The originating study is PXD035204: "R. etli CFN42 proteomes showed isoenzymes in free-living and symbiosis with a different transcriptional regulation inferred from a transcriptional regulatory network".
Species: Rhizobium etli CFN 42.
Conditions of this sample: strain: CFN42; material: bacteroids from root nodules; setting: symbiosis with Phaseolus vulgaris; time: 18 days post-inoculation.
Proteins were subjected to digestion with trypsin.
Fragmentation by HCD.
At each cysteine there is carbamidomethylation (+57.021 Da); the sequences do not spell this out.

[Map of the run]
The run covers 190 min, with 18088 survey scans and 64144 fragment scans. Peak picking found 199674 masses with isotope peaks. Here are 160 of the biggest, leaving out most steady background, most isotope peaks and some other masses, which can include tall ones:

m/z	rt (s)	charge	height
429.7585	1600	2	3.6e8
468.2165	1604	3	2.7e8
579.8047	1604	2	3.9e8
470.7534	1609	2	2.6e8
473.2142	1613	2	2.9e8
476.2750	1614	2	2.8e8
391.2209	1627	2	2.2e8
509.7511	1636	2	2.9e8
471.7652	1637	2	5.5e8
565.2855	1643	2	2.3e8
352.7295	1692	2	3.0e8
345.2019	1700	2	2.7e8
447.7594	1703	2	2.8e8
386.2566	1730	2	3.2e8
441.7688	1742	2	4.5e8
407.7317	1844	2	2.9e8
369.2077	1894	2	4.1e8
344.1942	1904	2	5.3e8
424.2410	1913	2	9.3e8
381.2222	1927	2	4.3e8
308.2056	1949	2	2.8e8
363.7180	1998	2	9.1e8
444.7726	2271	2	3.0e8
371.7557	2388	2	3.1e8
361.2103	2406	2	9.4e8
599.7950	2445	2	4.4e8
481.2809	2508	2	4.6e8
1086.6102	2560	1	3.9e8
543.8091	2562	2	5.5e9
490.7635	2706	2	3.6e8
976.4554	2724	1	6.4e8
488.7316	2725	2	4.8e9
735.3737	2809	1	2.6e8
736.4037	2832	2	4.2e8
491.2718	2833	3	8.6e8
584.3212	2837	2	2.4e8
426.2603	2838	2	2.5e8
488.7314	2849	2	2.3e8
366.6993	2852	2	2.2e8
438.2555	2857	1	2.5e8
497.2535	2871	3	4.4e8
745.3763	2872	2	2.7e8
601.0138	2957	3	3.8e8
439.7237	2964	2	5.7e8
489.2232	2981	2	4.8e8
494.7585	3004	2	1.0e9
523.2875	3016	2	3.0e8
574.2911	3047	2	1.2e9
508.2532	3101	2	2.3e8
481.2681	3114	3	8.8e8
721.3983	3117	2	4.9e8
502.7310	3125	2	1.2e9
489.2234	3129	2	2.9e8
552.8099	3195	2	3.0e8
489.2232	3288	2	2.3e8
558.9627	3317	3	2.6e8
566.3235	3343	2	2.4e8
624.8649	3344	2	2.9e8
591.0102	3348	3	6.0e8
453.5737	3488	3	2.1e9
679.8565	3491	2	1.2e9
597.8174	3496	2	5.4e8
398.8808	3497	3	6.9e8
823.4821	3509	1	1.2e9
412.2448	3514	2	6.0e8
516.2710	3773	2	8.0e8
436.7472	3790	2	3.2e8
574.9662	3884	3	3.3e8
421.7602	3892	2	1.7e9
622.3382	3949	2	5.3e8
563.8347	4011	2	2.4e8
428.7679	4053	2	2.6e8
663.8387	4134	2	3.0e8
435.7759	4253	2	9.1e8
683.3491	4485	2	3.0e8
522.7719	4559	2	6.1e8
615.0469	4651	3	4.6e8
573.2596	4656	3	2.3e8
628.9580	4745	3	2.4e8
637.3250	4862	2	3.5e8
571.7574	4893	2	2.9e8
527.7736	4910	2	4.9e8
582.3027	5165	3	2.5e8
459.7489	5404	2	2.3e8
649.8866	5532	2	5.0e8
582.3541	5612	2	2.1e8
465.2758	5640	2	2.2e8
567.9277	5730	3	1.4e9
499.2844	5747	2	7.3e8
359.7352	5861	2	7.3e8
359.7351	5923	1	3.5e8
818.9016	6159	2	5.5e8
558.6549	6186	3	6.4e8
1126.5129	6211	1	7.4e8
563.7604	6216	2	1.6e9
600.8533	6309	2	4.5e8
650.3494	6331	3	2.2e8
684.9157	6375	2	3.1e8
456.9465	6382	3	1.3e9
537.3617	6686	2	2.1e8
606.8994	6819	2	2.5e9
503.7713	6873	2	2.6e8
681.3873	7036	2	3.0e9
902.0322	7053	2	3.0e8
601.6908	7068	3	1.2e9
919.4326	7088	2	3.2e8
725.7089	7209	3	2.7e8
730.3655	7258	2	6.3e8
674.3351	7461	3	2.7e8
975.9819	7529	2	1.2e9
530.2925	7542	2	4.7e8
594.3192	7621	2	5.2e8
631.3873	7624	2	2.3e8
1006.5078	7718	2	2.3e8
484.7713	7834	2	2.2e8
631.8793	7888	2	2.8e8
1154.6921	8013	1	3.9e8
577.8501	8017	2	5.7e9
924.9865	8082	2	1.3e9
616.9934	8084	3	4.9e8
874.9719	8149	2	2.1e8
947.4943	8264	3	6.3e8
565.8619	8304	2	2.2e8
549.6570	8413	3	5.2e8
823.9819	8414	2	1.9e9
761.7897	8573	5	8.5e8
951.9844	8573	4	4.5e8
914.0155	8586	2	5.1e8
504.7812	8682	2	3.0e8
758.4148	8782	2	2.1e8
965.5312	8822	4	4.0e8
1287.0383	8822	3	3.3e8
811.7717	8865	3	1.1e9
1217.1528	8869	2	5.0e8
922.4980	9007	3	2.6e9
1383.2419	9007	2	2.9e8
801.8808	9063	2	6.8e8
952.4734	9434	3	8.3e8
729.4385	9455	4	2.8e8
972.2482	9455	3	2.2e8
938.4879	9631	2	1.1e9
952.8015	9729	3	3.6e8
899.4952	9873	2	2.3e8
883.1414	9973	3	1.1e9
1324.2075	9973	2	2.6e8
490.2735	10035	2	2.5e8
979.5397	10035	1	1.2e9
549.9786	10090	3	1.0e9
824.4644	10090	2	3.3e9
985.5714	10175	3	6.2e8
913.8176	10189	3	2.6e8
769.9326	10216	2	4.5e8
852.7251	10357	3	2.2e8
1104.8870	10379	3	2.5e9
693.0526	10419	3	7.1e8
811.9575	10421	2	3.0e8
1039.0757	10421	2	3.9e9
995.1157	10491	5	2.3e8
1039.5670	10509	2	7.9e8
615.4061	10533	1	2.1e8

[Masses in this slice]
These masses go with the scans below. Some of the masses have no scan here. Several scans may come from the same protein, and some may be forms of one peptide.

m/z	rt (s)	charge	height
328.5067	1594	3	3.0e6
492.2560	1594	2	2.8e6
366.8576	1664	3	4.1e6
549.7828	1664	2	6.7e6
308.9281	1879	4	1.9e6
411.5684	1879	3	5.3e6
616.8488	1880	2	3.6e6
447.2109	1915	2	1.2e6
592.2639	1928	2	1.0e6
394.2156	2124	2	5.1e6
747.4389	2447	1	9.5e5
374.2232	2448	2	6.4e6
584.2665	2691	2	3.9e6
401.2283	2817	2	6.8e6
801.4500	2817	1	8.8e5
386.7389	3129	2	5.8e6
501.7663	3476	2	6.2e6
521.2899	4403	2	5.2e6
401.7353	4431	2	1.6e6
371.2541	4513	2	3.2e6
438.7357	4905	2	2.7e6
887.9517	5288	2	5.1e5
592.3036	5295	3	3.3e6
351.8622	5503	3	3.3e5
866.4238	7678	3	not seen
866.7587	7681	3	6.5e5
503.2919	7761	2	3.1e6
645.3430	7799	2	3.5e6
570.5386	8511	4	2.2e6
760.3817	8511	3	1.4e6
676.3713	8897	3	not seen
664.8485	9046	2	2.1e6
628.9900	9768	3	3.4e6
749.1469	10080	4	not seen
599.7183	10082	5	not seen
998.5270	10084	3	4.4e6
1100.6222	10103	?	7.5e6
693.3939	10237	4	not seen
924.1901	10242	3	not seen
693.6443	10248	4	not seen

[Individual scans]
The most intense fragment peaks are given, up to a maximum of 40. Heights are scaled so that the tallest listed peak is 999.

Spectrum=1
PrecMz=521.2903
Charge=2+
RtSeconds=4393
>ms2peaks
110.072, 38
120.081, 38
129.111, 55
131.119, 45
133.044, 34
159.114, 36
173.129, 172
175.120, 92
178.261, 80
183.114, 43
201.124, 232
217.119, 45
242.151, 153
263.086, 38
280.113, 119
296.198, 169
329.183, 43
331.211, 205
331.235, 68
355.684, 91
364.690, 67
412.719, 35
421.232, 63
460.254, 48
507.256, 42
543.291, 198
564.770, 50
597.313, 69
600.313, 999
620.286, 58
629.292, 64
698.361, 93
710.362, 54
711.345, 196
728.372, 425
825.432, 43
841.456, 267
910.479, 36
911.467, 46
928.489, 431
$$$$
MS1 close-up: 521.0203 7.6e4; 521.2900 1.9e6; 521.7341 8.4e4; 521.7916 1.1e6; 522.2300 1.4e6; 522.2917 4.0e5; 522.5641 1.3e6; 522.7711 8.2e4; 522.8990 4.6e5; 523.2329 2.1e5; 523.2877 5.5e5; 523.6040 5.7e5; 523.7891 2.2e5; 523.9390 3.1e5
Fragment matches:
175.120	y1
331.211	y3
543.291	y5
600.313	y6
728.372	y7
364.690	y7(2+)
841.456	y8
421.232	y8(2+)
928.489	y9
201.124	b2
710.362	y7-H2O
711.345	y7-NH3
355.684	y7-H2O(2+)
412.719	y8-NH3(2+)
910.479	y9-H2O
911.467	y9-NH3
183.114	b2-H2O
296.198	b3-H2O
173.129	a2
242.151	int. LQ
329.183	int. SLQ
ID: ISLQGPDGVR (high)

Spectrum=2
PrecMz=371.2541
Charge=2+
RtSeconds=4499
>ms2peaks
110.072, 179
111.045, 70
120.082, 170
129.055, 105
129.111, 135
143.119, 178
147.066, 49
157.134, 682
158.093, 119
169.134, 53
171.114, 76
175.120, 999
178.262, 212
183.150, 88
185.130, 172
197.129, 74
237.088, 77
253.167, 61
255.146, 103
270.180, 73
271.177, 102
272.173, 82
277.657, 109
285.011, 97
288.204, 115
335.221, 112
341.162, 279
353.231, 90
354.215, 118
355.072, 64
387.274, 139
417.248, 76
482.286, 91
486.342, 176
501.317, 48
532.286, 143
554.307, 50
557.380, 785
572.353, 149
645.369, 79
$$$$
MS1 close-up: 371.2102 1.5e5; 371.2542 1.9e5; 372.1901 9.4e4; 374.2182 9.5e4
Fragment matches:
175.120	y1
288.204	y2
387.274	y3
486.342	y4
557.380	y5
185.130	b2
158.093	y1-NH3
271.177	y2-NH3
157.134	a2
143.119	int. AV-CO
171.114	int. AV
ID: AIAVVLR (high)

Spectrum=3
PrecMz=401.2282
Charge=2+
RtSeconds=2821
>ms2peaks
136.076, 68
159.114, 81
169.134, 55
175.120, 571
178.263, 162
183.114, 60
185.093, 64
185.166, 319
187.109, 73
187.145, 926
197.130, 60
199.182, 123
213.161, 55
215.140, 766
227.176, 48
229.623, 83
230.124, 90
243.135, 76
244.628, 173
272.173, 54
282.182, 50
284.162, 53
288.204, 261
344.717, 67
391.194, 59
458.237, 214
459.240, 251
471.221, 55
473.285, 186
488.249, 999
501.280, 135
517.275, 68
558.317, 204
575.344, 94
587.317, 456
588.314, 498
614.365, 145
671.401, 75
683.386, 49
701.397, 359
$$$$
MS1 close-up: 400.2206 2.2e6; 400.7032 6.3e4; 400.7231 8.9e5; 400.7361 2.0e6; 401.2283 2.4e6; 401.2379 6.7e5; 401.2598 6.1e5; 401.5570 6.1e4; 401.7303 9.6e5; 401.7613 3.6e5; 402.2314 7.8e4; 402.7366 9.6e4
Fragment matches:
175.120	y1
391.194	y3
488.249	y4
244.628	y4(2+)
587.317	y5
215.140	b2
471.221	y4-NH3
197.130	b2-H2O
187.145	a2
185.166	int. LV-CO
213.161	int. LV
ID: TLVPTDR (fairly high)

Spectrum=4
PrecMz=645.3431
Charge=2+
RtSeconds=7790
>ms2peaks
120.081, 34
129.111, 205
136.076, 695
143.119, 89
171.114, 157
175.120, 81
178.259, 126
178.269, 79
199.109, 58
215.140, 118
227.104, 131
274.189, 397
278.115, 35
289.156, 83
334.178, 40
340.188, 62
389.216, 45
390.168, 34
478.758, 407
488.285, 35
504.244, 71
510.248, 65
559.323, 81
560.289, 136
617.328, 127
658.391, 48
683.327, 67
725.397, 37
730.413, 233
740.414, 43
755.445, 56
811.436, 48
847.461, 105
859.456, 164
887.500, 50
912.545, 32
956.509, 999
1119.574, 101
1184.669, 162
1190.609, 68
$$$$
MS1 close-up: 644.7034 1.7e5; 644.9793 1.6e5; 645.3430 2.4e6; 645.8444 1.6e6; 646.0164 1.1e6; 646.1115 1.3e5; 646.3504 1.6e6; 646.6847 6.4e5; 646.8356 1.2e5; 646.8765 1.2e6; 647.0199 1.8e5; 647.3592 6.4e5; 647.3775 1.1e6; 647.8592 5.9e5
Fragment matches:
175.120	y1
274.189	y2
389.216	y3
504.244	y4
617.328	y5
730.413	y6
859.456	y7
956.509	y8
478.758	y8(2+)
1119.574	y9
560.289	y9(2+)
1190.609	y10
171.114	b2
334.178	b3
143.119	a2
199.109	int. PE-CO
227.104	int. PE
390.168	int. YPE
683.327	int. PELLDD
136.076	imm(Y)
ID: VAYPELLDDVR (high)
Probably mixed in: ELPFAGHPTVGTAVALAER [z=3] - b3 340.188, y4 488.285, y5 559.323, y6 658.391, y9 887.500, y12 1184.669

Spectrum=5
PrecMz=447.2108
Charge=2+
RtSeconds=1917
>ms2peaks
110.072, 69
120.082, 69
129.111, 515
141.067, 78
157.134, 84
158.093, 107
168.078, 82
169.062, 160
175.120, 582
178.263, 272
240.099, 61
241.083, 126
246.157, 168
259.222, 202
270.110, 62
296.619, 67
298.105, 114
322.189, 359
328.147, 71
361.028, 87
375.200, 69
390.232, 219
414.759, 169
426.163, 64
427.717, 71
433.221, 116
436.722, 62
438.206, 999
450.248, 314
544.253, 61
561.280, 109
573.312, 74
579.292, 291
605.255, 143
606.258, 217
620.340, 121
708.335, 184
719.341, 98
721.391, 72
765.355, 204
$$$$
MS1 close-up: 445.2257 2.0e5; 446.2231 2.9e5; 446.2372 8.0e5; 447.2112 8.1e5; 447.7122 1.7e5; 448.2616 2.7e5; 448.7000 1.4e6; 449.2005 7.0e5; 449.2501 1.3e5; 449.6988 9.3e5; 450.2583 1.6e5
Fragment matches:
175.120	y1
322.189	y2
450.248	y3
579.292	y4
708.335	y5
765.355	y6
433.221	y3-NH3
561.280	y4-H2O
168.078	b2-H2O
169.062	b2-NH3
298.105	b3-NH3
426.163	b4-H2O
158.093	a2
438.206	precursor-H2O(2+)
120.082	imm(F)
ID: QGEEQFR (high)

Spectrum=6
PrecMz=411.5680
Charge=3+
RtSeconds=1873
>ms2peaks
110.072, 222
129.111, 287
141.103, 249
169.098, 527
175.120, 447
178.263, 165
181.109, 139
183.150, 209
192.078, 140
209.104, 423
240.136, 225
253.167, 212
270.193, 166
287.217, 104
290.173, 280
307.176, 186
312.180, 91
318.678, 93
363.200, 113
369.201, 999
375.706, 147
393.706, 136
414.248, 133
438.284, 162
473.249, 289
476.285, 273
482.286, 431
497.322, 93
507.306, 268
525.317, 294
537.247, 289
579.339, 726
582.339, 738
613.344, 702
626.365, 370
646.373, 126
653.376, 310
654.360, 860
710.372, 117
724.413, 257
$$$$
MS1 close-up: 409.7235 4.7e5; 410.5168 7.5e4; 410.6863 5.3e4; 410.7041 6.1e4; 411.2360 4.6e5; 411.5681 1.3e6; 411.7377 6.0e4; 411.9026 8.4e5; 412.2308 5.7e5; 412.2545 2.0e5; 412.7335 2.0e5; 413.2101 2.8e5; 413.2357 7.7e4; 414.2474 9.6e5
Fragment matches:
175.120	y1
312.180	y2
369.201	y3
482.286	y4
579.339	y5
290.173	y5(2+)
270.193	b2
438.284	b4
525.317	b5
654.360	b6
473.249	y9-H2O(2+)
253.167	b2-NH3
507.306	b5-H2O
318.678	b6-H2O(2+)
497.322	a5
626.365	a6
141.103	int. PA-CO
169.098	int. PA
110.072	imm(H)
ID: IRPASEPIGHR (high)

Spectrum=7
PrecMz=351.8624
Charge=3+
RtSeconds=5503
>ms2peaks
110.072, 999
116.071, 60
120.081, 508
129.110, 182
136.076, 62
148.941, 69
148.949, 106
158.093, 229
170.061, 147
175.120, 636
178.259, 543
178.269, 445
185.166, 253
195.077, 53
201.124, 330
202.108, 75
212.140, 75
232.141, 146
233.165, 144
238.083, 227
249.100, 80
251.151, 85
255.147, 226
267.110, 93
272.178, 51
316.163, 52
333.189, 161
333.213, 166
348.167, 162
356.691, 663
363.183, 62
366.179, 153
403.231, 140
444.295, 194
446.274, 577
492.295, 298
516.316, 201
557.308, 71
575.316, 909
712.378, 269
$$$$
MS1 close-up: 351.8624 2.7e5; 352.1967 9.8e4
Fragment matches:
175.120	y1
232.141	y2
333.189	y3
446.274	y4
575.316	y5
712.378	y6
356.691	y6(2+)
158.093	y1-NH3
316.163	y3-NH3
557.308	y5-H2O
201.124	a2
249.100	int. HE-H2O
251.151	int. LH
267.110	int. HE
366.179	int. DLH
110.072	imm(H)
ID: IDLHELTGR (high)

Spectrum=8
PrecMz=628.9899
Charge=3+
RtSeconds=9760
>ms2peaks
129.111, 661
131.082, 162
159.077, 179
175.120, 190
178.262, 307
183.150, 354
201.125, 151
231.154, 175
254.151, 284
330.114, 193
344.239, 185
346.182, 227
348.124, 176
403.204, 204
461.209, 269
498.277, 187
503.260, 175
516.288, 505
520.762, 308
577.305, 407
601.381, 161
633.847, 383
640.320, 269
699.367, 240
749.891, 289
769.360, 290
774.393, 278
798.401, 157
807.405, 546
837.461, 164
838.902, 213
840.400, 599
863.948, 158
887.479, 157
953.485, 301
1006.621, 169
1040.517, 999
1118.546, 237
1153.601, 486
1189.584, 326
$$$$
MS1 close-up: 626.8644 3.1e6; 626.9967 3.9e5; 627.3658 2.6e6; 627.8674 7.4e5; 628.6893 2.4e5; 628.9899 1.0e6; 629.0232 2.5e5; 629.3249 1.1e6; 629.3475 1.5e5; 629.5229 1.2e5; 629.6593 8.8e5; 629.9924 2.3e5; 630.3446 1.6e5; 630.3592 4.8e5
Fragment matches:
175.120	y1
503.260	y4
640.320	y5
769.360	y6
840.400	y7
953.485	y8
1040.517	y9
520.762	y9(2+)
1153.601	y10
577.305	y10(2+)
633.847	y11(2+)
699.367	y12(2+)
749.891	y13(2+)
807.405	y14(2+)
863.948	y15(2+)
159.077	b2
798.401	y14-H2O(2+)
254.151	b3-H2O
131.082	a2
201.125	int. IS
330.114	int. DTM-H2O
346.182	int. TML
348.124	int. DTM
461.209	int. IDTM
ID: GTIDTMLISLAEHAQER (high)

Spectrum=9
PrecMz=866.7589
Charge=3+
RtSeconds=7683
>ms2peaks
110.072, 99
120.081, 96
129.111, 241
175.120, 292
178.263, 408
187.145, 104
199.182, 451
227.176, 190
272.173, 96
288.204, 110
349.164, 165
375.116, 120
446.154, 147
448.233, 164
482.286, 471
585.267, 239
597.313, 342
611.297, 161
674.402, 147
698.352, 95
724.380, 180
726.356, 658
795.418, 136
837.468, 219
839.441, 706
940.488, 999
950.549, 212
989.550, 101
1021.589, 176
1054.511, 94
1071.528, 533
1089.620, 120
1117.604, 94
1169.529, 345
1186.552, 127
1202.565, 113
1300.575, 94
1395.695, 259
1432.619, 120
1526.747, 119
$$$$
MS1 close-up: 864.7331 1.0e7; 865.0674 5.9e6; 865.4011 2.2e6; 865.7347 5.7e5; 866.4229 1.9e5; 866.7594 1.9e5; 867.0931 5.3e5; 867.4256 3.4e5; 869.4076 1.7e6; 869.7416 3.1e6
Fragment matches:
175.120	y1
288.204	y2
482.286	y4
597.313	y5
726.356	y6
839.441	y7
940.488	y8
1071.528	y9
1202.565	y10
1432.619	y12
227.176	b2
674.402	b6
837.468	b7
950.549	b8
1021.589	b9
1395.695	b13
698.352	b13(2+)
1526.747	b14
1054.511	y9-NH3
1300.575	y11-NH3
199.182	a2
349.164	int. PNH
375.116	int. GSDD
448.233	int. PNHV
611.297	int. PNHVY
724.380	int. PNHVYI
110.072	imm(H)
ID: ILPNHVYIAGSDDMMTLEDGHIR isolated at M+1 (high)

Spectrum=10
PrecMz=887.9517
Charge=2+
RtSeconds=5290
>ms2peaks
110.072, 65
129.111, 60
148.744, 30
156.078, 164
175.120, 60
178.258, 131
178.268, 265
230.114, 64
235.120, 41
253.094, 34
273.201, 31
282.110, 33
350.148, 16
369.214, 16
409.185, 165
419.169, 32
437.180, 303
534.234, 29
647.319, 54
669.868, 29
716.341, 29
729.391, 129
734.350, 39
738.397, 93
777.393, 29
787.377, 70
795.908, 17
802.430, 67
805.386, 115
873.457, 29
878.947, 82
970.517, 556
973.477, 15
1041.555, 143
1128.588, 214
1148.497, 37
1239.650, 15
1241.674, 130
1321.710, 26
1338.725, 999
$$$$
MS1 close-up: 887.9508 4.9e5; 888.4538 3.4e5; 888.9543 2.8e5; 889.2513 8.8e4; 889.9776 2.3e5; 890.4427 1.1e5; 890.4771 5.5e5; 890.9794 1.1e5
Fragment matches:
175.120	y1
802.430	y7
873.457	y8
970.517	y9
1041.555	y10
1128.588	y11
1241.674	y12
1338.725	y13
669.868	y13(2+)
738.397	y14(2+)
795.908	y15(2+)
437.180	b4
534.234	b5
647.319	b6
734.350	b7
805.386	b8
973.477	b10
1321.710	y13-NH3
729.391	y14-H2O(2+)
282.110	b3-H2O
419.169	b4-H2O
716.341	b7-H2O
787.377	b8-H2O
409.185	a4
777.393	a8
878.947	precursor-H2O(2+)
230.114	int. QT
235.120	int. HP
253.094	int. DH
350.148	int. PDH
369.214	int. PLSA
110.072	imm(H)
ID: SPDHPLSAPAPMLQTGR (high)

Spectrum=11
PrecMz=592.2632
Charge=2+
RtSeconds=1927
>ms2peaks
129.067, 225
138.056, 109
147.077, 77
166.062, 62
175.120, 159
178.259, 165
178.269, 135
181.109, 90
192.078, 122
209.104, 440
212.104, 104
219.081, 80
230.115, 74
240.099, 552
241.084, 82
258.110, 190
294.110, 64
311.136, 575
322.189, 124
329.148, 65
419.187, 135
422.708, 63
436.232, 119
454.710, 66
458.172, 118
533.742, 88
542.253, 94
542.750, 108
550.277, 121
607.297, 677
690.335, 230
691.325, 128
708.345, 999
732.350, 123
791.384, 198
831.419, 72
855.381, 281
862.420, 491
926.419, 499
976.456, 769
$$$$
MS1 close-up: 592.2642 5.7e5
Fragment matches:
175.120	y1
322.189	y2
436.232	y3
550.277	y4
607.297	y5
708.345	y6
855.381	y7
926.419	y8
258.110	b2
329.148	b3
690.335	y6-H2O
691.325	y6-NH3
791.384	y7-CH4SO
419.187	y7-H2O(2+)
862.420	y8-CH4SO
454.710	y8-H2O(2+)
240.099	b2-H2O
241.084	b2-NH3
311.136	b3-H2O
458.172	b4-H2O
230.115	a2
219.081	int. AM(+15.99)
ID: EQAM(+15.99)TGNNFR (high)

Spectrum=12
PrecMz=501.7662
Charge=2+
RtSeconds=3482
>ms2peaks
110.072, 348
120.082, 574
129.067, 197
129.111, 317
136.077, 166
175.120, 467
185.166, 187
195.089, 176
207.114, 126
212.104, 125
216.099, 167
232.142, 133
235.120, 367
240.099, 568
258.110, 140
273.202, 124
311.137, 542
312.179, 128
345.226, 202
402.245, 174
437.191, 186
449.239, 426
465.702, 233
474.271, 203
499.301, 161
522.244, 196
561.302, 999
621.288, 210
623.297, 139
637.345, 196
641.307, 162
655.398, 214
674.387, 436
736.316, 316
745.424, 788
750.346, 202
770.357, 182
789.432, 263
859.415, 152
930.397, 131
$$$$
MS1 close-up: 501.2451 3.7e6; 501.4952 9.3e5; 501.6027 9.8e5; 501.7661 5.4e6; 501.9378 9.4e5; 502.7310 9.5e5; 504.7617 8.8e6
Fragment matches:
175.120	y1
232.142	y2
345.226	y3
474.271	y4
561.302	y5
674.387	y6
745.424	y7
258.110	b2
240.099	b2-H2O
311.137	b3-H2O
ID: EQALSEIGR (high)

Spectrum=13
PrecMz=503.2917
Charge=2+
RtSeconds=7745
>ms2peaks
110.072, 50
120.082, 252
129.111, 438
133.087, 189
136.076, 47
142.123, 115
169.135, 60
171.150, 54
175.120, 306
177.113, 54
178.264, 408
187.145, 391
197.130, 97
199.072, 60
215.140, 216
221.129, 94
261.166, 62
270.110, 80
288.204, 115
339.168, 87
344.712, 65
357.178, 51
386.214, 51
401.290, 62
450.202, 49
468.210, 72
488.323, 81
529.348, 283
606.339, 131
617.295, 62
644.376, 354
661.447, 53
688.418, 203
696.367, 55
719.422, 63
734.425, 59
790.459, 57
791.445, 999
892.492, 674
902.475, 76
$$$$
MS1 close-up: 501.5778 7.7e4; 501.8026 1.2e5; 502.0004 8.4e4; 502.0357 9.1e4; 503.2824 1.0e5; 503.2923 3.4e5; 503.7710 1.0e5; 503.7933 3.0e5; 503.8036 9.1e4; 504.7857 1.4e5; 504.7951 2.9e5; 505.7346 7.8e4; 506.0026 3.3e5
Fragment matches:
175.120	y1
288.204	y2
401.290	y3
529.348	y4
644.376	y5
791.445	y6
892.492	y7
215.140	b2
197.130	b2-H2O
187.145	a2
357.178	int. DQL
120.082	imm(F)
ID: ITFDQLIR (high)

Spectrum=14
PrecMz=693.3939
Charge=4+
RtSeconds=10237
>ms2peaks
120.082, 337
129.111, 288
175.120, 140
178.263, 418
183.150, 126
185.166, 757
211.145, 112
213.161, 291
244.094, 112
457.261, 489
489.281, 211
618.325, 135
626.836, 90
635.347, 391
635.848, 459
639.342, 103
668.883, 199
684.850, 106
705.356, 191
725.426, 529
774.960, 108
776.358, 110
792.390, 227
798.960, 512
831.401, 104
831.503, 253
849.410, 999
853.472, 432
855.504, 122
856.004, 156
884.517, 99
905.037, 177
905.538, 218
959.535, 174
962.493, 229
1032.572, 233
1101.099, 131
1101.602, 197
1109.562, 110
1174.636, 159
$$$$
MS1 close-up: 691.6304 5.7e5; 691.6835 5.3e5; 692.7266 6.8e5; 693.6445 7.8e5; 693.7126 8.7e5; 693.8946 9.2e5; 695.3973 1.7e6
Fragment matches:
175.120	y1
489.281	y4
618.325	y5
705.356	y6
792.390	y7
849.410	y8
962.493	y9
1109.562	y10
1032.572	y19(2+)
1101.099	y20(2+)
1174.636	y21(2+)
853.472	y23(3+)
213.161	b2
774.960	b14(2+)
831.503	b15(2+)
905.037	b16(2+)
831.401	y8-H2O
185.166	a2
183.150	int. IP-CO
211.145	int. IP
244.094	int. EN
120.082	imm(F)
905.538	b16(2+) M+1
1101.602	y20(2+) M+1
ID: VIPIFHFALRPSGILFLGSSENVTR (high)

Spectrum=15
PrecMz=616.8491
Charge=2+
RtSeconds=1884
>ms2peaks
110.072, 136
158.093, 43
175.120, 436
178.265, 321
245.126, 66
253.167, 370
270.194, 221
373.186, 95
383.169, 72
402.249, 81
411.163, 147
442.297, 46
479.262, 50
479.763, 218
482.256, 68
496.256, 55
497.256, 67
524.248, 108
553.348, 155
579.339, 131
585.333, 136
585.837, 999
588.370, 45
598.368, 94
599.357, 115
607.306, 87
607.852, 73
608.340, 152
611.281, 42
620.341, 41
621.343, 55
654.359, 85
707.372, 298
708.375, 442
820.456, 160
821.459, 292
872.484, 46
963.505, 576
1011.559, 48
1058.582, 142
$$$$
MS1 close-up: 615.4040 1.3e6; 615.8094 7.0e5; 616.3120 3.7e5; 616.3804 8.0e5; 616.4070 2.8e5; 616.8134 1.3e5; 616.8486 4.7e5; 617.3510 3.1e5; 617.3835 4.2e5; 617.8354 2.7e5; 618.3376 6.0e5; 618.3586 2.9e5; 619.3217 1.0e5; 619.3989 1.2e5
Same neutral mass as scan 6, in a different charge state and at about the same time. Recurring here: scan 6's b2, b6, y1 and y5.
Fragment matches:
175.120	y1
579.339	y5
708.375	y6
963.505	y9
482.256	y9(2+)
270.194	b2
654.359	b6
1058.582	b10
158.093	y1-NH3
253.167	b2-NH3
608.340	precursor-NH3(2+)
110.072	imm(H)
ID: IRPASEPIGHR (fairly high)

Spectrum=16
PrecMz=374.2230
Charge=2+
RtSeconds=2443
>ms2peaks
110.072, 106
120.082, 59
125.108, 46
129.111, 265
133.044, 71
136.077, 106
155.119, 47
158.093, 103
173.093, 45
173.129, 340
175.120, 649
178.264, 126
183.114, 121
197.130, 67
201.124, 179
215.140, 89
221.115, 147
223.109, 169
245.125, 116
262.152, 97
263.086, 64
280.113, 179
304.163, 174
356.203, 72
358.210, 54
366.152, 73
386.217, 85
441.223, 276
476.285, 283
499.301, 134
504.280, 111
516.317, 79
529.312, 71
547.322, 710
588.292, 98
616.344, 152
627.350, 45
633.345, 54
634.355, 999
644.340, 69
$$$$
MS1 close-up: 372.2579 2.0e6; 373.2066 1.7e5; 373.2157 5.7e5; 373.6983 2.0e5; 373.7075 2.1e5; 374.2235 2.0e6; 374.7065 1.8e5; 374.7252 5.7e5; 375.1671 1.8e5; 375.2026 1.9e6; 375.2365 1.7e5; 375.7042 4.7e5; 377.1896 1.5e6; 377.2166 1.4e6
Fragment matches:
175.120	y1
262.152	y2
476.285	y4
547.322	y5
634.355	y6
201.124	b2
158.093	y1-NH3
245.125	y2-NH3
358.210	y3-NH3
529.312	y5-H2O
616.344	y6-H2O
183.114	b2-H2O
173.129	a2
173.093	int. AT
197.130	int. TI-H2O
215.140	int. TI
ID: LSATISR (fairly high)

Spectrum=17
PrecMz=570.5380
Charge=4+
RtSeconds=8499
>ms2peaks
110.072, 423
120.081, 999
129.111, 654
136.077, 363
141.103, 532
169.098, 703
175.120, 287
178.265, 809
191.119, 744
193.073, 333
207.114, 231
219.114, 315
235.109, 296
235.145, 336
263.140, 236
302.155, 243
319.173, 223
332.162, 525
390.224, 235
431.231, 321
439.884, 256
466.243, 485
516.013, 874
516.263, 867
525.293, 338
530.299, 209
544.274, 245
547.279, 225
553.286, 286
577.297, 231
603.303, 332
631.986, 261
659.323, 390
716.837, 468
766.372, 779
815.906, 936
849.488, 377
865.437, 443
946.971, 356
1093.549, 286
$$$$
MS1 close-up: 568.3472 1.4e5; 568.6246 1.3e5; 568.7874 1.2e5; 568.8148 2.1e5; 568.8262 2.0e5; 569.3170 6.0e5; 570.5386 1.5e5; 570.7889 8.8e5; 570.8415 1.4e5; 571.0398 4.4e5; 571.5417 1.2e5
Fragment matches:
175.120	y1
319.173	y3
466.243	y4
603.303	y5
302.155	y5(2+)
1093.549	y9
547.279	y9(2+)
659.323	y11(2+)
439.884	y11(3+)
716.837	y12(2+)
766.372	y13(2+)
815.906	y14(2+)
544.274	y14(3+)
865.437	y15(2+)
577.297	y15(3+)
946.971	y16(2+)
516.013	y18(4+)
219.114	b2
191.119	a2
141.103	int. AP-CO
169.098	int. AP
207.114	int. AY-CO
235.109	int. AY
235.145	int. YV-CO
263.140	int. YV
332.162	int. PAY
431.231	int. PAYV
530.299	int. PAYVV
110.072	imm(H)
120.081	imm(F)
136.077	imm(Y)
516.263	y18(4+) M+1
ID: FAPAYVVVDSHYDVLHFSGR (high)

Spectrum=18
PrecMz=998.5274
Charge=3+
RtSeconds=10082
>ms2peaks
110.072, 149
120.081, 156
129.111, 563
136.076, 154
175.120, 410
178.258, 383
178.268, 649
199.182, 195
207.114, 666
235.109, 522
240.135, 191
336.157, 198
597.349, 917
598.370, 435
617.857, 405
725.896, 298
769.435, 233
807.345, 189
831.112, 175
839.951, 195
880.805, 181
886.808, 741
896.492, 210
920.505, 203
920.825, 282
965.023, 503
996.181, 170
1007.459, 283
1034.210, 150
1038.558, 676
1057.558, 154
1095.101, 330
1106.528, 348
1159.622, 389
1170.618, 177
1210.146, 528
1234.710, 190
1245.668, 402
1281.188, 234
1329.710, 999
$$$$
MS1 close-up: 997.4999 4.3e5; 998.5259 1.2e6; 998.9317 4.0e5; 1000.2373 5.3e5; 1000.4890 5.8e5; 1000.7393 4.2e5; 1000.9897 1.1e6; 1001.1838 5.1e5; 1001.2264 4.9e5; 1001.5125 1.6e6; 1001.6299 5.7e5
Fragment matches:
175.120	y1
597.349	y5
1234.710	y11
617.857	y11(2+)
725.896	y13(2+)
839.951	y15(2+)
896.492	y16(2+)
965.023	y17(2+)
1038.558	y18(2+)
1095.101	y19(2+)
1159.622	y20(2+)
1210.146	y21(2+)
1245.668	y22(2+)
1281.188	y23(2+)
1329.710	y24(2+)
886.808	y24(3+)
235.109	b2
336.157	b3
207.114	a2
240.135	int. PAA
110.072	imm(H)
120.081	imm(F)
ID: SFTPAATEIFHLLDTDVGRPLDHVVSR (high)

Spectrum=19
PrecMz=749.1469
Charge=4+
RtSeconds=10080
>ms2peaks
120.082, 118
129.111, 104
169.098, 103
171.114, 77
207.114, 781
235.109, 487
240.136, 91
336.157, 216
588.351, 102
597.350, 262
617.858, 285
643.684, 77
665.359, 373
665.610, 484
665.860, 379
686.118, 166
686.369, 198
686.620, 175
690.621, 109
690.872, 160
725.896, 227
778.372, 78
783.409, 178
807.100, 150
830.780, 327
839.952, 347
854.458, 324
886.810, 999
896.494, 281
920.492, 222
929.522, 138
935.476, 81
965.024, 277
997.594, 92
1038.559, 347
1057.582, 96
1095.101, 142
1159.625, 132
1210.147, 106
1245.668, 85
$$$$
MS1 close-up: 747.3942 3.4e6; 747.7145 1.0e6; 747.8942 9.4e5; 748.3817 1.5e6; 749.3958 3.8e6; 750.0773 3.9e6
The same neutral mass as scan 18, at another charge and at about the same time. Shared peaks include scan 18's y16(2+), y17(2+), y18(2+), y19(2+), y20(2+), y21(2+), y22(2+) and y24(3+).
Fragment matches:
597.350	y5
617.858	y11(2+)
725.896	y13(2+)
783.409	y14(2+)
839.952	y15(2+)
896.494	y16(2+)
965.024	y17(2+)
643.684	y17(3+)
1038.559	y18(2+)
1095.101	y19(2+)
1159.625	y20(2+)
1210.147	y21(2+)
807.100	y21(3+)
1245.668	y22(2+)
830.780	y22(3+)
854.458	y23(3+)
886.810	y24(3+)
665.359	y24(4+)
920.492	y25(3+)
690.621	y25(4+)
235.109	b2
336.157	b3
207.114	a2
169.098	int. PA
240.136	int. PAA
120.082	imm(F)
665.610	y24(4+) M+1
665.860	y24(4+) M+2
690.872	y25(4+) M+1
ID: SFTPAATEIFHLLDTDVGRPLDHVVSR (high)

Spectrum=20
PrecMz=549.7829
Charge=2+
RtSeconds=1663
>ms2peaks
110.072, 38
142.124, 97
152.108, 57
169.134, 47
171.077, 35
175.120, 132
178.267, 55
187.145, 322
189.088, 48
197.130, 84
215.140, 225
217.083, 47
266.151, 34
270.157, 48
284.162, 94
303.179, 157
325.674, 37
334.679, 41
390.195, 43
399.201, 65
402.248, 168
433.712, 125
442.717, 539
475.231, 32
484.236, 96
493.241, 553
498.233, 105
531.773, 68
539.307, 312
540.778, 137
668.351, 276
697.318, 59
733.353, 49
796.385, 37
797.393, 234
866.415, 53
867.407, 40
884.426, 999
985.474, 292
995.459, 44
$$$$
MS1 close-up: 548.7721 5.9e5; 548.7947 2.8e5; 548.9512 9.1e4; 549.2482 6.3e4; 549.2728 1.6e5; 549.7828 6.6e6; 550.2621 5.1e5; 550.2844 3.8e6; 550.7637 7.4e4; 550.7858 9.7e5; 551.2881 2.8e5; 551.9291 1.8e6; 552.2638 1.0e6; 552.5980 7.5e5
Fragment matches:
175.120	y1
303.179	y2
402.248	y3
539.307	y4
270.157	y4(2+)
668.351	y5
334.679	y5(2+)
797.393	y6
399.201	y6(2+)
884.426	y7
442.717	y7(2+)
985.474	y8
493.241	y8(2+)
215.140	b2
697.318	b6
796.385	b7
325.674	y5-H2O(2+)
390.195	y6-H2O(2+)
866.415	y7-H2O
867.407	y7-NH3
433.712	y7-H2O(2+)
484.236	y8-H2O(2+)
197.130	b2-H2O
284.162	b3-H2O
187.145	a2
540.778	precursor-H2O(2+)
171.077	int. TS-H2O
189.088	int. TS
217.083	int. SE
110.072	imm(H)
ID: LTSEEHVQR (high)

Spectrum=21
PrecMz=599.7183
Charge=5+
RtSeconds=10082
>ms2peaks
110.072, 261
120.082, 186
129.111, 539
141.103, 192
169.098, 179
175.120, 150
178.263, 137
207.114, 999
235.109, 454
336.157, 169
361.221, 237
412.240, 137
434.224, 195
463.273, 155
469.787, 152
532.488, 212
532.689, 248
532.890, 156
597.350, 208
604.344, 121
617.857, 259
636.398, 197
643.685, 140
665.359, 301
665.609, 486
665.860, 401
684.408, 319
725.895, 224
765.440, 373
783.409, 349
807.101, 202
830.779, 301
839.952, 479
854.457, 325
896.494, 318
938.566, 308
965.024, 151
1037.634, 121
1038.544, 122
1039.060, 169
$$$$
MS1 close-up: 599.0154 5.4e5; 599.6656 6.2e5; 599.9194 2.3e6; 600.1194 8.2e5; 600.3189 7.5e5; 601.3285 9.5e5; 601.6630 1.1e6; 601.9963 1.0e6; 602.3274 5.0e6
Fragment matches:
175.120	y1
361.221	y3
597.350	y5
617.857	y11(2+)
412.240	y11(3+)
725.895	y13(2+)
783.409	y14(2+)
839.952	y15(2+)
896.494	y16(2+)
965.024	y17(2+)
643.685	y17(3+)
807.101	y21(3+)
830.779	y22(3+)
854.457	y23(3+)
532.488	y24(5+)
235.109	b2
336.157	b3
207.114	a2
141.103	int. PA-CO
169.098	int. PA
110.072	imm(H)
120.082	imm(F)
532.689	y24(5+) M+1
532.890	y24(5+) M+2
ID: SFTPAATEIFHLLDTDVGRPLDHVVSR isolated at M+1 (high)

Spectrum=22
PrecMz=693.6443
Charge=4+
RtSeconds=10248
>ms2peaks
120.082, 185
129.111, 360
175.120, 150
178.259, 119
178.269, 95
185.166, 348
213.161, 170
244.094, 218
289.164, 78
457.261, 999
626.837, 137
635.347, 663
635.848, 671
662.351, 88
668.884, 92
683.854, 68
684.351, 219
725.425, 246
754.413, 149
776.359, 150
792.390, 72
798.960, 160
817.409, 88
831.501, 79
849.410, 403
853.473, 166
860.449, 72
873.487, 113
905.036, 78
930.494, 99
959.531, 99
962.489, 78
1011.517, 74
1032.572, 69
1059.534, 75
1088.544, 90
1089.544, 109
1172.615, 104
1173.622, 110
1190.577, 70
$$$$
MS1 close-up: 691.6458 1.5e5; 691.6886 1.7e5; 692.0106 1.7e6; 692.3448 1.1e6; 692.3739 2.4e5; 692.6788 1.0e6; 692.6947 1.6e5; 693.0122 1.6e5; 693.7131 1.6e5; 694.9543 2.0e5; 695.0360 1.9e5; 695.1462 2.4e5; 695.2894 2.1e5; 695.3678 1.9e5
Fragment matches:
175.120	y1
792.390	y7
849.410	y8
962.489	y9
1032.572	y19(2+)
853.473	y23(3+)
213.161	b2
831.501	b15(2+)
905.036	b16(2+)
185.166	a2
120.082	imm(F)
ID: VIPIFHFALRPSGILFLGSSENVTR isolated at M+1 (fairly high)

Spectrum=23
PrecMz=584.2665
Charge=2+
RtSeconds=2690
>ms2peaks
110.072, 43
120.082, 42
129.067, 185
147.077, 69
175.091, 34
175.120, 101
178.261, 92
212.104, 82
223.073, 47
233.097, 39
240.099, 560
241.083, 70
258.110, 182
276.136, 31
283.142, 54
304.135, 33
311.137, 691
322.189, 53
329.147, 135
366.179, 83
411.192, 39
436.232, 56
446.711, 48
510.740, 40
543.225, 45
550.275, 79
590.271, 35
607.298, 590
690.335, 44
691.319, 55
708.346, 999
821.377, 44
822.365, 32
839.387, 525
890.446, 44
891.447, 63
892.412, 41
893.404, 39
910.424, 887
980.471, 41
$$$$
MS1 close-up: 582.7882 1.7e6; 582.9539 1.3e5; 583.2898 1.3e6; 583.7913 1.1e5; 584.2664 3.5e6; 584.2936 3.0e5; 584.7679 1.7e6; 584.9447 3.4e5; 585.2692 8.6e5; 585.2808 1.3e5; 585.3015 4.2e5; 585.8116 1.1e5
Against scan 11, the neutral mass is about 15.99 Da lighter. The peaks in common include scan 11's b2, b3, y1, y2, y3, y4, y5 and y6. Moved by the same mass: that scan's y7 to 839.387, y8 to 910.424.
Fragment matches:
175.120	y1
322.189	y2
436.232	y3
550.275	y4
607.298	y5
708.346	y6
839.387	y7
910.424	y8
258.110	b2
329.147	b3
590.271	y5-NH3
690.335	y6-H2O
691.319	y6-NH3
821.377	y7-H2O
822.365	y7-NH3
411.192	y7-H2O(2+)
892.412	y8-H2O
893.404	y8-NH3
446.711	y8-H2O(2+)
510.740	y9-H2O(2+)
240.099	b2-H2O
241.083	b2-NH3
311.137	b3-H2O
543.225	b5-H2O
233.097	int. MT
304.135	int. AMT
120.082	imm(F)
ID: EQAMTGNNFR (high)

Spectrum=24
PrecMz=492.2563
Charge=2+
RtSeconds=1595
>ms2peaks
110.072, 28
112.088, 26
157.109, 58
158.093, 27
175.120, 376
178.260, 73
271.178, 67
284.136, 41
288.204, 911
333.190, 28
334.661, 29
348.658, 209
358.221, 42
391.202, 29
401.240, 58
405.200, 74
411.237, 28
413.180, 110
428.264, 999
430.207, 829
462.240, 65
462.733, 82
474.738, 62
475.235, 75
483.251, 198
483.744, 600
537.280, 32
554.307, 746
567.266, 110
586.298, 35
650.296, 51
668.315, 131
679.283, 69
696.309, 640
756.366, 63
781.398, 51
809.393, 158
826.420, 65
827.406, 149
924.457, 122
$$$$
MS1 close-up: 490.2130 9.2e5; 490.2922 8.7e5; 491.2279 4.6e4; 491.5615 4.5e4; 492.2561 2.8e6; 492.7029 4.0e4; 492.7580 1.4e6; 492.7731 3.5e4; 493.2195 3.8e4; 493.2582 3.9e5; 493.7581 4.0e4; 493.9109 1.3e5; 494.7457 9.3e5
Fragment matches:
175.120	y1
288.204	y2
554.307	y4
756.366	y6
827.406	y7
430.207	b4
567.266	b5
284.136	b5(2+)
696.309	b6
348.658	b6(2+)
809.393	b7
405.200	b7(2+)
157.109	y1-H2O
158.093	y1-NH3
271.178	y2-NH3
537.280	y4-NH3
413.180	b4-NH3
679.283	b6-NH3
668.315	a6
781.398	a7
483.251	precursor-H2O(2+)
483.744	precursor-NH3(2+)
110.072	imm(H)
112.088	imm(R-NH3)
ID: RASDHEIR (high)

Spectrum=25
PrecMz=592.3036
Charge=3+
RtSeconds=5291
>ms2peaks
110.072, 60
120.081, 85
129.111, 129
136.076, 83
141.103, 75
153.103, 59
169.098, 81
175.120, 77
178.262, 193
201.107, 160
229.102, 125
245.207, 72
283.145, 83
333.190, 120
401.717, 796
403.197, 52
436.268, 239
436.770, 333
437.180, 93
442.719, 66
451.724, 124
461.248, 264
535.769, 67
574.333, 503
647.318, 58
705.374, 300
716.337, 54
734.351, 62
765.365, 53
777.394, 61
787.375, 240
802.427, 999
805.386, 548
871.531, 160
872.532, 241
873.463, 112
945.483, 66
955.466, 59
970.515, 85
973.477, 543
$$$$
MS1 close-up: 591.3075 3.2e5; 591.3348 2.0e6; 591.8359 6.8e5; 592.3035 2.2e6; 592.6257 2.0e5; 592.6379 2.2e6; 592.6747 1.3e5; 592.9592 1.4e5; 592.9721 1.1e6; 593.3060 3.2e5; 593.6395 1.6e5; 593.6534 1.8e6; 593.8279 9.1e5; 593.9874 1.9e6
The same neutral mass as scan 10, at another charge and at about the same time. Shared peaks include that scan's b6, b7, b8, b10, y1, y7, y8 and y9.
Fragment matches:
175.120	y1
333.190	y3
461.248	y4
574.333	y5
705.374	y6
802.427	y7
401.717	y7(2+)
873.463	y8
970.515	y9
437.180	b4
647.318	b6
734.351	b7
805.386	b8
403.197	b8(2+)
451.724	b9(2+)
973.477	b10
535.769	b11(2+)
716.337	b7-H2O
787.375	b8-H2O
442.719	b9-H2O(2+)
955.466	b10-H2O
777.394	a8
945.483	a10
141.103	int. AP-CO
169.098	int. AP
201.107	int. PM-CO
229.102	int. PM
110.072	imm(H)
ID: SPDHPLSAPAPMLQTGR (high)

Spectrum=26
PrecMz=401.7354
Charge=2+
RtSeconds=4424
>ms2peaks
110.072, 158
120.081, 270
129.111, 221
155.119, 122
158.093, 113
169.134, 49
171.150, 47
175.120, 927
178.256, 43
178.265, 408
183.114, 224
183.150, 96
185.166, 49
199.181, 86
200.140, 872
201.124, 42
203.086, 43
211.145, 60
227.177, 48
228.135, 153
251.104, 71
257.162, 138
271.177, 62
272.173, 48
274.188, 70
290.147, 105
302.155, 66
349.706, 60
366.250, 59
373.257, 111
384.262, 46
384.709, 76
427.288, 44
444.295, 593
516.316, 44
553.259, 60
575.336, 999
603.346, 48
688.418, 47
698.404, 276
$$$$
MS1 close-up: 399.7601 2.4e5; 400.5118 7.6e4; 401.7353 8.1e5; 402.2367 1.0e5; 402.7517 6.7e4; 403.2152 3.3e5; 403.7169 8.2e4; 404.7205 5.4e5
Fragment matches:
175.120	y1
274.188	y2
373.257	y3
444.295	y4
575.336	y5
688.418	y6
228.135	b2
158.093	y1-NH3
257.162	y2-NH3
200.140	a2
203.086	int. MA
302.155	int. MAV
ID: NLMAVVR (high)

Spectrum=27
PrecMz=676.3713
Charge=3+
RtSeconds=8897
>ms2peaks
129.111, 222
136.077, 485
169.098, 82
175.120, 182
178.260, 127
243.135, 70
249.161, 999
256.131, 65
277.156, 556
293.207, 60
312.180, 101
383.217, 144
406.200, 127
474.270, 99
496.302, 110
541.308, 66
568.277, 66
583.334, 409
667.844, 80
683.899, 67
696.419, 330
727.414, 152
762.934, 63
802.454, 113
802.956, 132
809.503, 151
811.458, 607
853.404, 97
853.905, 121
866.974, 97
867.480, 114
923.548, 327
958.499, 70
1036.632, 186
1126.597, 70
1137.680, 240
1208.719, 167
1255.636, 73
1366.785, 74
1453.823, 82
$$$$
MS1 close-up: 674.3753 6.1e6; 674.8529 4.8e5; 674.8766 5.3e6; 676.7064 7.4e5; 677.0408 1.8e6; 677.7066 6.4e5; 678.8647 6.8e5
Fragment matches:
175.120	y1
312.180	y2
383.217	y3
496.302	y4
583.334	y5
696.419	y6
809.503	y7
923.548	y8
1036.632	y9
1137.680	y10
1208.719	y11
1366.785	y13
683.899	y13(2+)
1453.823	y14
727.414	y14(2+)
762.934	y15(2+)
811.458	y16(2+)
541.308	y16(3+)
277.156	b2
406.200	b3
802.454	y16-H2O(2+)
866.974	y17-H2O(2+)
249.161	a2
169.098	int. PA
243.135	int. LE
256.131	int. PAS
136.077	imm(Y)
802.956	y16-H2O(2+) M+1
867.480	y17-H2O(2+) M+1
ID: YLEPASGTATLNLLSLAHR (high)

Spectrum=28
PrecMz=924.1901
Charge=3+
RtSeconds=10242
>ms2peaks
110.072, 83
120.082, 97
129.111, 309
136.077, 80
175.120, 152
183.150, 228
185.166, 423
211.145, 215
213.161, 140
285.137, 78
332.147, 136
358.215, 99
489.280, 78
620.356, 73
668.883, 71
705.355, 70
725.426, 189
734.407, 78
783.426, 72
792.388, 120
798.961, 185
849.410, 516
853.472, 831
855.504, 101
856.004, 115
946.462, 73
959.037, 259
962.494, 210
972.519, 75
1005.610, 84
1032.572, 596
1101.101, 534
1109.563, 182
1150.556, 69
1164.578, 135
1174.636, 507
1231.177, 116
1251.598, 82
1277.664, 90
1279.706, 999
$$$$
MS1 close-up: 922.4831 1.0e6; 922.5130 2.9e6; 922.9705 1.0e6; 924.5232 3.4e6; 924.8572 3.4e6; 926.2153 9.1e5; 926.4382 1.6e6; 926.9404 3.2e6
Same neutral mass as scan 14, in a different charge state and at about the same time. The peaks in common include that scan's y7, y8, y9, y10, y19(2+), y20(2+), y21(2+) and y23(3+).
Fragment matches:
175.120	y1
489.280	y4
705.355	y6
792.388	y7
849.410	y8
962.494	y9
1109.563	y10
959.037	y18(2+)
1032.572	y19(2+)
1101.101	y20(2+)
1174.636	y21(2+)
1231.177	y22(2+)
1279.706	y23(2+)
853.472	y23(3+)
213.161	b2
185.166	a2
183.150	int. IP-CO
211.145	int. IP
285.137	int. FH
358.215	int. PIF
110.072	imm(H)
120.082	imm(F)
ID: VIPIFHFALRPSGILFLGSSENVTR (high)

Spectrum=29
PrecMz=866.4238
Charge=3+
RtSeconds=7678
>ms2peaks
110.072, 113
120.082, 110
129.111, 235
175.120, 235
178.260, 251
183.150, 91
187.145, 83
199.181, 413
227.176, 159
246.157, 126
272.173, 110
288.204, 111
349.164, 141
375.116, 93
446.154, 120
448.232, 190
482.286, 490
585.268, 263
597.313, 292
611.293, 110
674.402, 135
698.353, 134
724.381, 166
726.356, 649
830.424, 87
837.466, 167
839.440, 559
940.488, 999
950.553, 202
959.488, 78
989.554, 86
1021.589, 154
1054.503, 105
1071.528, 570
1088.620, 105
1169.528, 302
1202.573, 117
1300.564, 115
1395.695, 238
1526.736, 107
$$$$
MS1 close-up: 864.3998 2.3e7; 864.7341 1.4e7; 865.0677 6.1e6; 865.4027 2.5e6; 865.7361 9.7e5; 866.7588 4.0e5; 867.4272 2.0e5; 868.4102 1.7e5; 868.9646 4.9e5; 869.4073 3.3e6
Fragment matches:
175.120	y1
288.204	y2
482.286	y4
597.313	y5
726.356	y6
839.440	y7
940.488	y8
1071.528	y9
1202.573	y10
227.176	b2
674.402	b6
837.466	b7
950.553	b8
1021.589	b9
1395.695	b13
698.353	b13(2+)
1526.736	b14
1054.503	y9-NH3
1300.564	y11-NH3
199.181	a2
349.164	int. PNH
375.116	int. GSDD
448.232	int. PNHV
611.293	int. PNHVY
724.381	int. PNHVYI
110.072	imm(H)
ID: ILPNHVYIAGSDDMMTLEDGHIR (high)

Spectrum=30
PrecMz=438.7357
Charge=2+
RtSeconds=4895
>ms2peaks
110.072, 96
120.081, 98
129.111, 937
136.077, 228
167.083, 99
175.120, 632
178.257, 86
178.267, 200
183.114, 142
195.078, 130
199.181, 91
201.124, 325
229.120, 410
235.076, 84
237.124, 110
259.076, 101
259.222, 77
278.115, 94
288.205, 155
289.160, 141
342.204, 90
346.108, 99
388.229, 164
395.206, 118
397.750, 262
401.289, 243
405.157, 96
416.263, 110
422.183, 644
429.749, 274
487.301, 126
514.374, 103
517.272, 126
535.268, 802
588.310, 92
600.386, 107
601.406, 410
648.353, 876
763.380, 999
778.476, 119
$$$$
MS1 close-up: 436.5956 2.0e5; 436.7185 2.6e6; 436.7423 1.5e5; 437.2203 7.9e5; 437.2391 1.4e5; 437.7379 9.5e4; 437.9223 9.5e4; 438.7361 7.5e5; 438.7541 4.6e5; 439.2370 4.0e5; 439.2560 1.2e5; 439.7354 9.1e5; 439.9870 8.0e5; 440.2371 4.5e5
Fragment matches:
175.120	y1
422.183	y3
535.268	y4
648.353	y5
763.380	y6
229.120	b2
342.204	b3
405.157	y3-NH3
201.124	a2
ID: IDILSCR (high)

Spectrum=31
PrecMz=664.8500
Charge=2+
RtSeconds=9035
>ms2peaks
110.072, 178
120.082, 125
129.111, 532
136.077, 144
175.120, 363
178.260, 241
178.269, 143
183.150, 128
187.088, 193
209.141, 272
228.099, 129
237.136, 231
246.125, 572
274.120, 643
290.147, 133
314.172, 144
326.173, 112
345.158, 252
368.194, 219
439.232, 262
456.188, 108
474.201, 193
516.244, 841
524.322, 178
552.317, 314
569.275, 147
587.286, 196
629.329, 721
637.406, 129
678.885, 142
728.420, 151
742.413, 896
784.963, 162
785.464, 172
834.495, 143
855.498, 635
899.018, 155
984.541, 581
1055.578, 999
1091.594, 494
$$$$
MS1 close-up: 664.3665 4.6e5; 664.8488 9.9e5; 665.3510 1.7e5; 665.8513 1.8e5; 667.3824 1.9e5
Fragment matches:
175.120	y1
290.147	y2
516.244	y4
629.329	y5
742.413	y6
855.498	y7
984.541	y8
1055.578	y9
274.120	b2
345.158	b3
474.201	b4
587.286	b5
456.188	b4-H2O
569.275	b5-H2O
246.125	a2
314.172	int. AEL
ID: SWAELIIPEDR (high)

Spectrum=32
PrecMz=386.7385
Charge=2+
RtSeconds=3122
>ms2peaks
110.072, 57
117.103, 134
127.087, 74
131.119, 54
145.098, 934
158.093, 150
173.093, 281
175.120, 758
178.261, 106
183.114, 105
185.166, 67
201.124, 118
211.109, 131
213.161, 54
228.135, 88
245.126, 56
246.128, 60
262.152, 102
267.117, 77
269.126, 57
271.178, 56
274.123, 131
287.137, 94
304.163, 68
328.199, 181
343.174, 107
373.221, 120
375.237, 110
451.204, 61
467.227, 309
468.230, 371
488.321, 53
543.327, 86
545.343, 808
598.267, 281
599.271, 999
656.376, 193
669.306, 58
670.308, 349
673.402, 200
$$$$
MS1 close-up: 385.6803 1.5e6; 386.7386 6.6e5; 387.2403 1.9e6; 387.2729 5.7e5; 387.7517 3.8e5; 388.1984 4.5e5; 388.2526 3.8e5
Fragment matches:
175.120	y1
262.152	y2
375.237	y3
488.321	y4
545.343	y5
673.402	y6
228.135	b2
158.093	y1-NH3
245.126	y2-NH3
656.376	y6-NH3
328.199	y6-H2O(2+)
211.109	b2-NH3
ID: VQGLLSR (high)

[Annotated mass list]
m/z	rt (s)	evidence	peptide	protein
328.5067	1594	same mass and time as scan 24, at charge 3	RASDHEIR	cheRf
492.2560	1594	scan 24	RASDHEIR	cheRf
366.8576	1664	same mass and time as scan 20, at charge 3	LTSEEHVQR	cheRf
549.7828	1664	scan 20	LTSEEHVQR	cheRf
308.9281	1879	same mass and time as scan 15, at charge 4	IRPASEPIGHR	cheRf
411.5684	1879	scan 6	IRPASEPIGHR	cheRf
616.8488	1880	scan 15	IRPASEPIGHR	cheRf
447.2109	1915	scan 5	QGEEQFR	cheRf
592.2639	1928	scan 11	EQAM(+15.99)TGNNFR	cheRf
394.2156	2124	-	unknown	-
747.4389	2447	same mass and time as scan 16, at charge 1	LSATISR	cheRf
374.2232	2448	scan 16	LSATISR	cheRf
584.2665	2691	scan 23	EQAMTGNNFR	cheRf
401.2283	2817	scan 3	TLVPTDR	cheRf
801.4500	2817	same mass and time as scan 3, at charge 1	TLVPTDR	cheRf
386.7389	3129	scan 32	VQGLLSR	cheRf
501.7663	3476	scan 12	EQALSEIGR	cheRf
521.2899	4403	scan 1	ISLQGPDGVR	cheRf
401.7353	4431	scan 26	NLMAVVR	cheRf
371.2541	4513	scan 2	AIAVVLR	cheRf
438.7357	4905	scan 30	IDILSCR	cheRf
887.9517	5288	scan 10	SPDHPLSAPAPMLQTGR	cheRf
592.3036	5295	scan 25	SPDHPLSAPAPMLQTGR	cheRf
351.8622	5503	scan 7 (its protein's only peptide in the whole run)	IDLHELTGR	pobA (rests on one peptide)
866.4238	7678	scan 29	ILPNHVYIAGSDDMMTLEDGHIR	cheRf
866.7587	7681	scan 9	ILPNHVYIAGSDDMMTLEDGHIR isolated at M+1	cheRf
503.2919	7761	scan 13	ITFDQLIR	cheRf
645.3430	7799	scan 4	VAYPELLDDVR	cheRf
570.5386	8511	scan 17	FAPAYVVVDSHYDVLHFSGR	cheRf
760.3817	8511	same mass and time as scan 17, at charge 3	FAPAYVVVDSHYDVLHFSGR	cheRf
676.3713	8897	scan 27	YLEPASGTATLNLLSLAHR	cheRf
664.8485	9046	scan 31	SWAELIIPEDR	cheRf
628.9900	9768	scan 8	GTIDTMLISLAEHAQER	cheRf
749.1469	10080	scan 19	SFTPAATEIFHLLDTDVGRPLDHVVSR	cheRf
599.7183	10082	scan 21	SFTPAATEIFHLLDTDVGRPLDHVVSR isolated at M+1	cheRf
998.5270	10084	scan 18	SFTPAATEIFHLLDTDVGRPLDHVVSR	cheRf
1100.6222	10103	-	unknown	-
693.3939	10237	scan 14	VIPIFHFALRPSGILFLGSSENVTR	cheRf
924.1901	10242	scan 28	VIPIFHFALRPSGILFLGSSENVTR	cheRf
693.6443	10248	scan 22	VIPIFHFALRPSGILFLGSSENVTR isolated at M+1	cheRf

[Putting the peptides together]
- Scans 1, 2, 3, 4, 5, 6, 8, 9, 10, 11, 12, 13, 14, 15, 16, 17, 18, 19, 20, 21, 22, 23, 24, 25, 26, 27, 28, 29, 30, 31 and 32: 23 peptides of Blue-light-activated histidine kinase (cheRf, Q2JZL7). These scans cover residues 91-148, 427-433, 447-471, 507-530, 539-558, 562-580, 652-660, 764-801, 806-812, 982-988, 1024-1053, 1068-1075, 1124-1130, 1160-1166, 1173-1180 and 1196-1205 of its 1324 residues.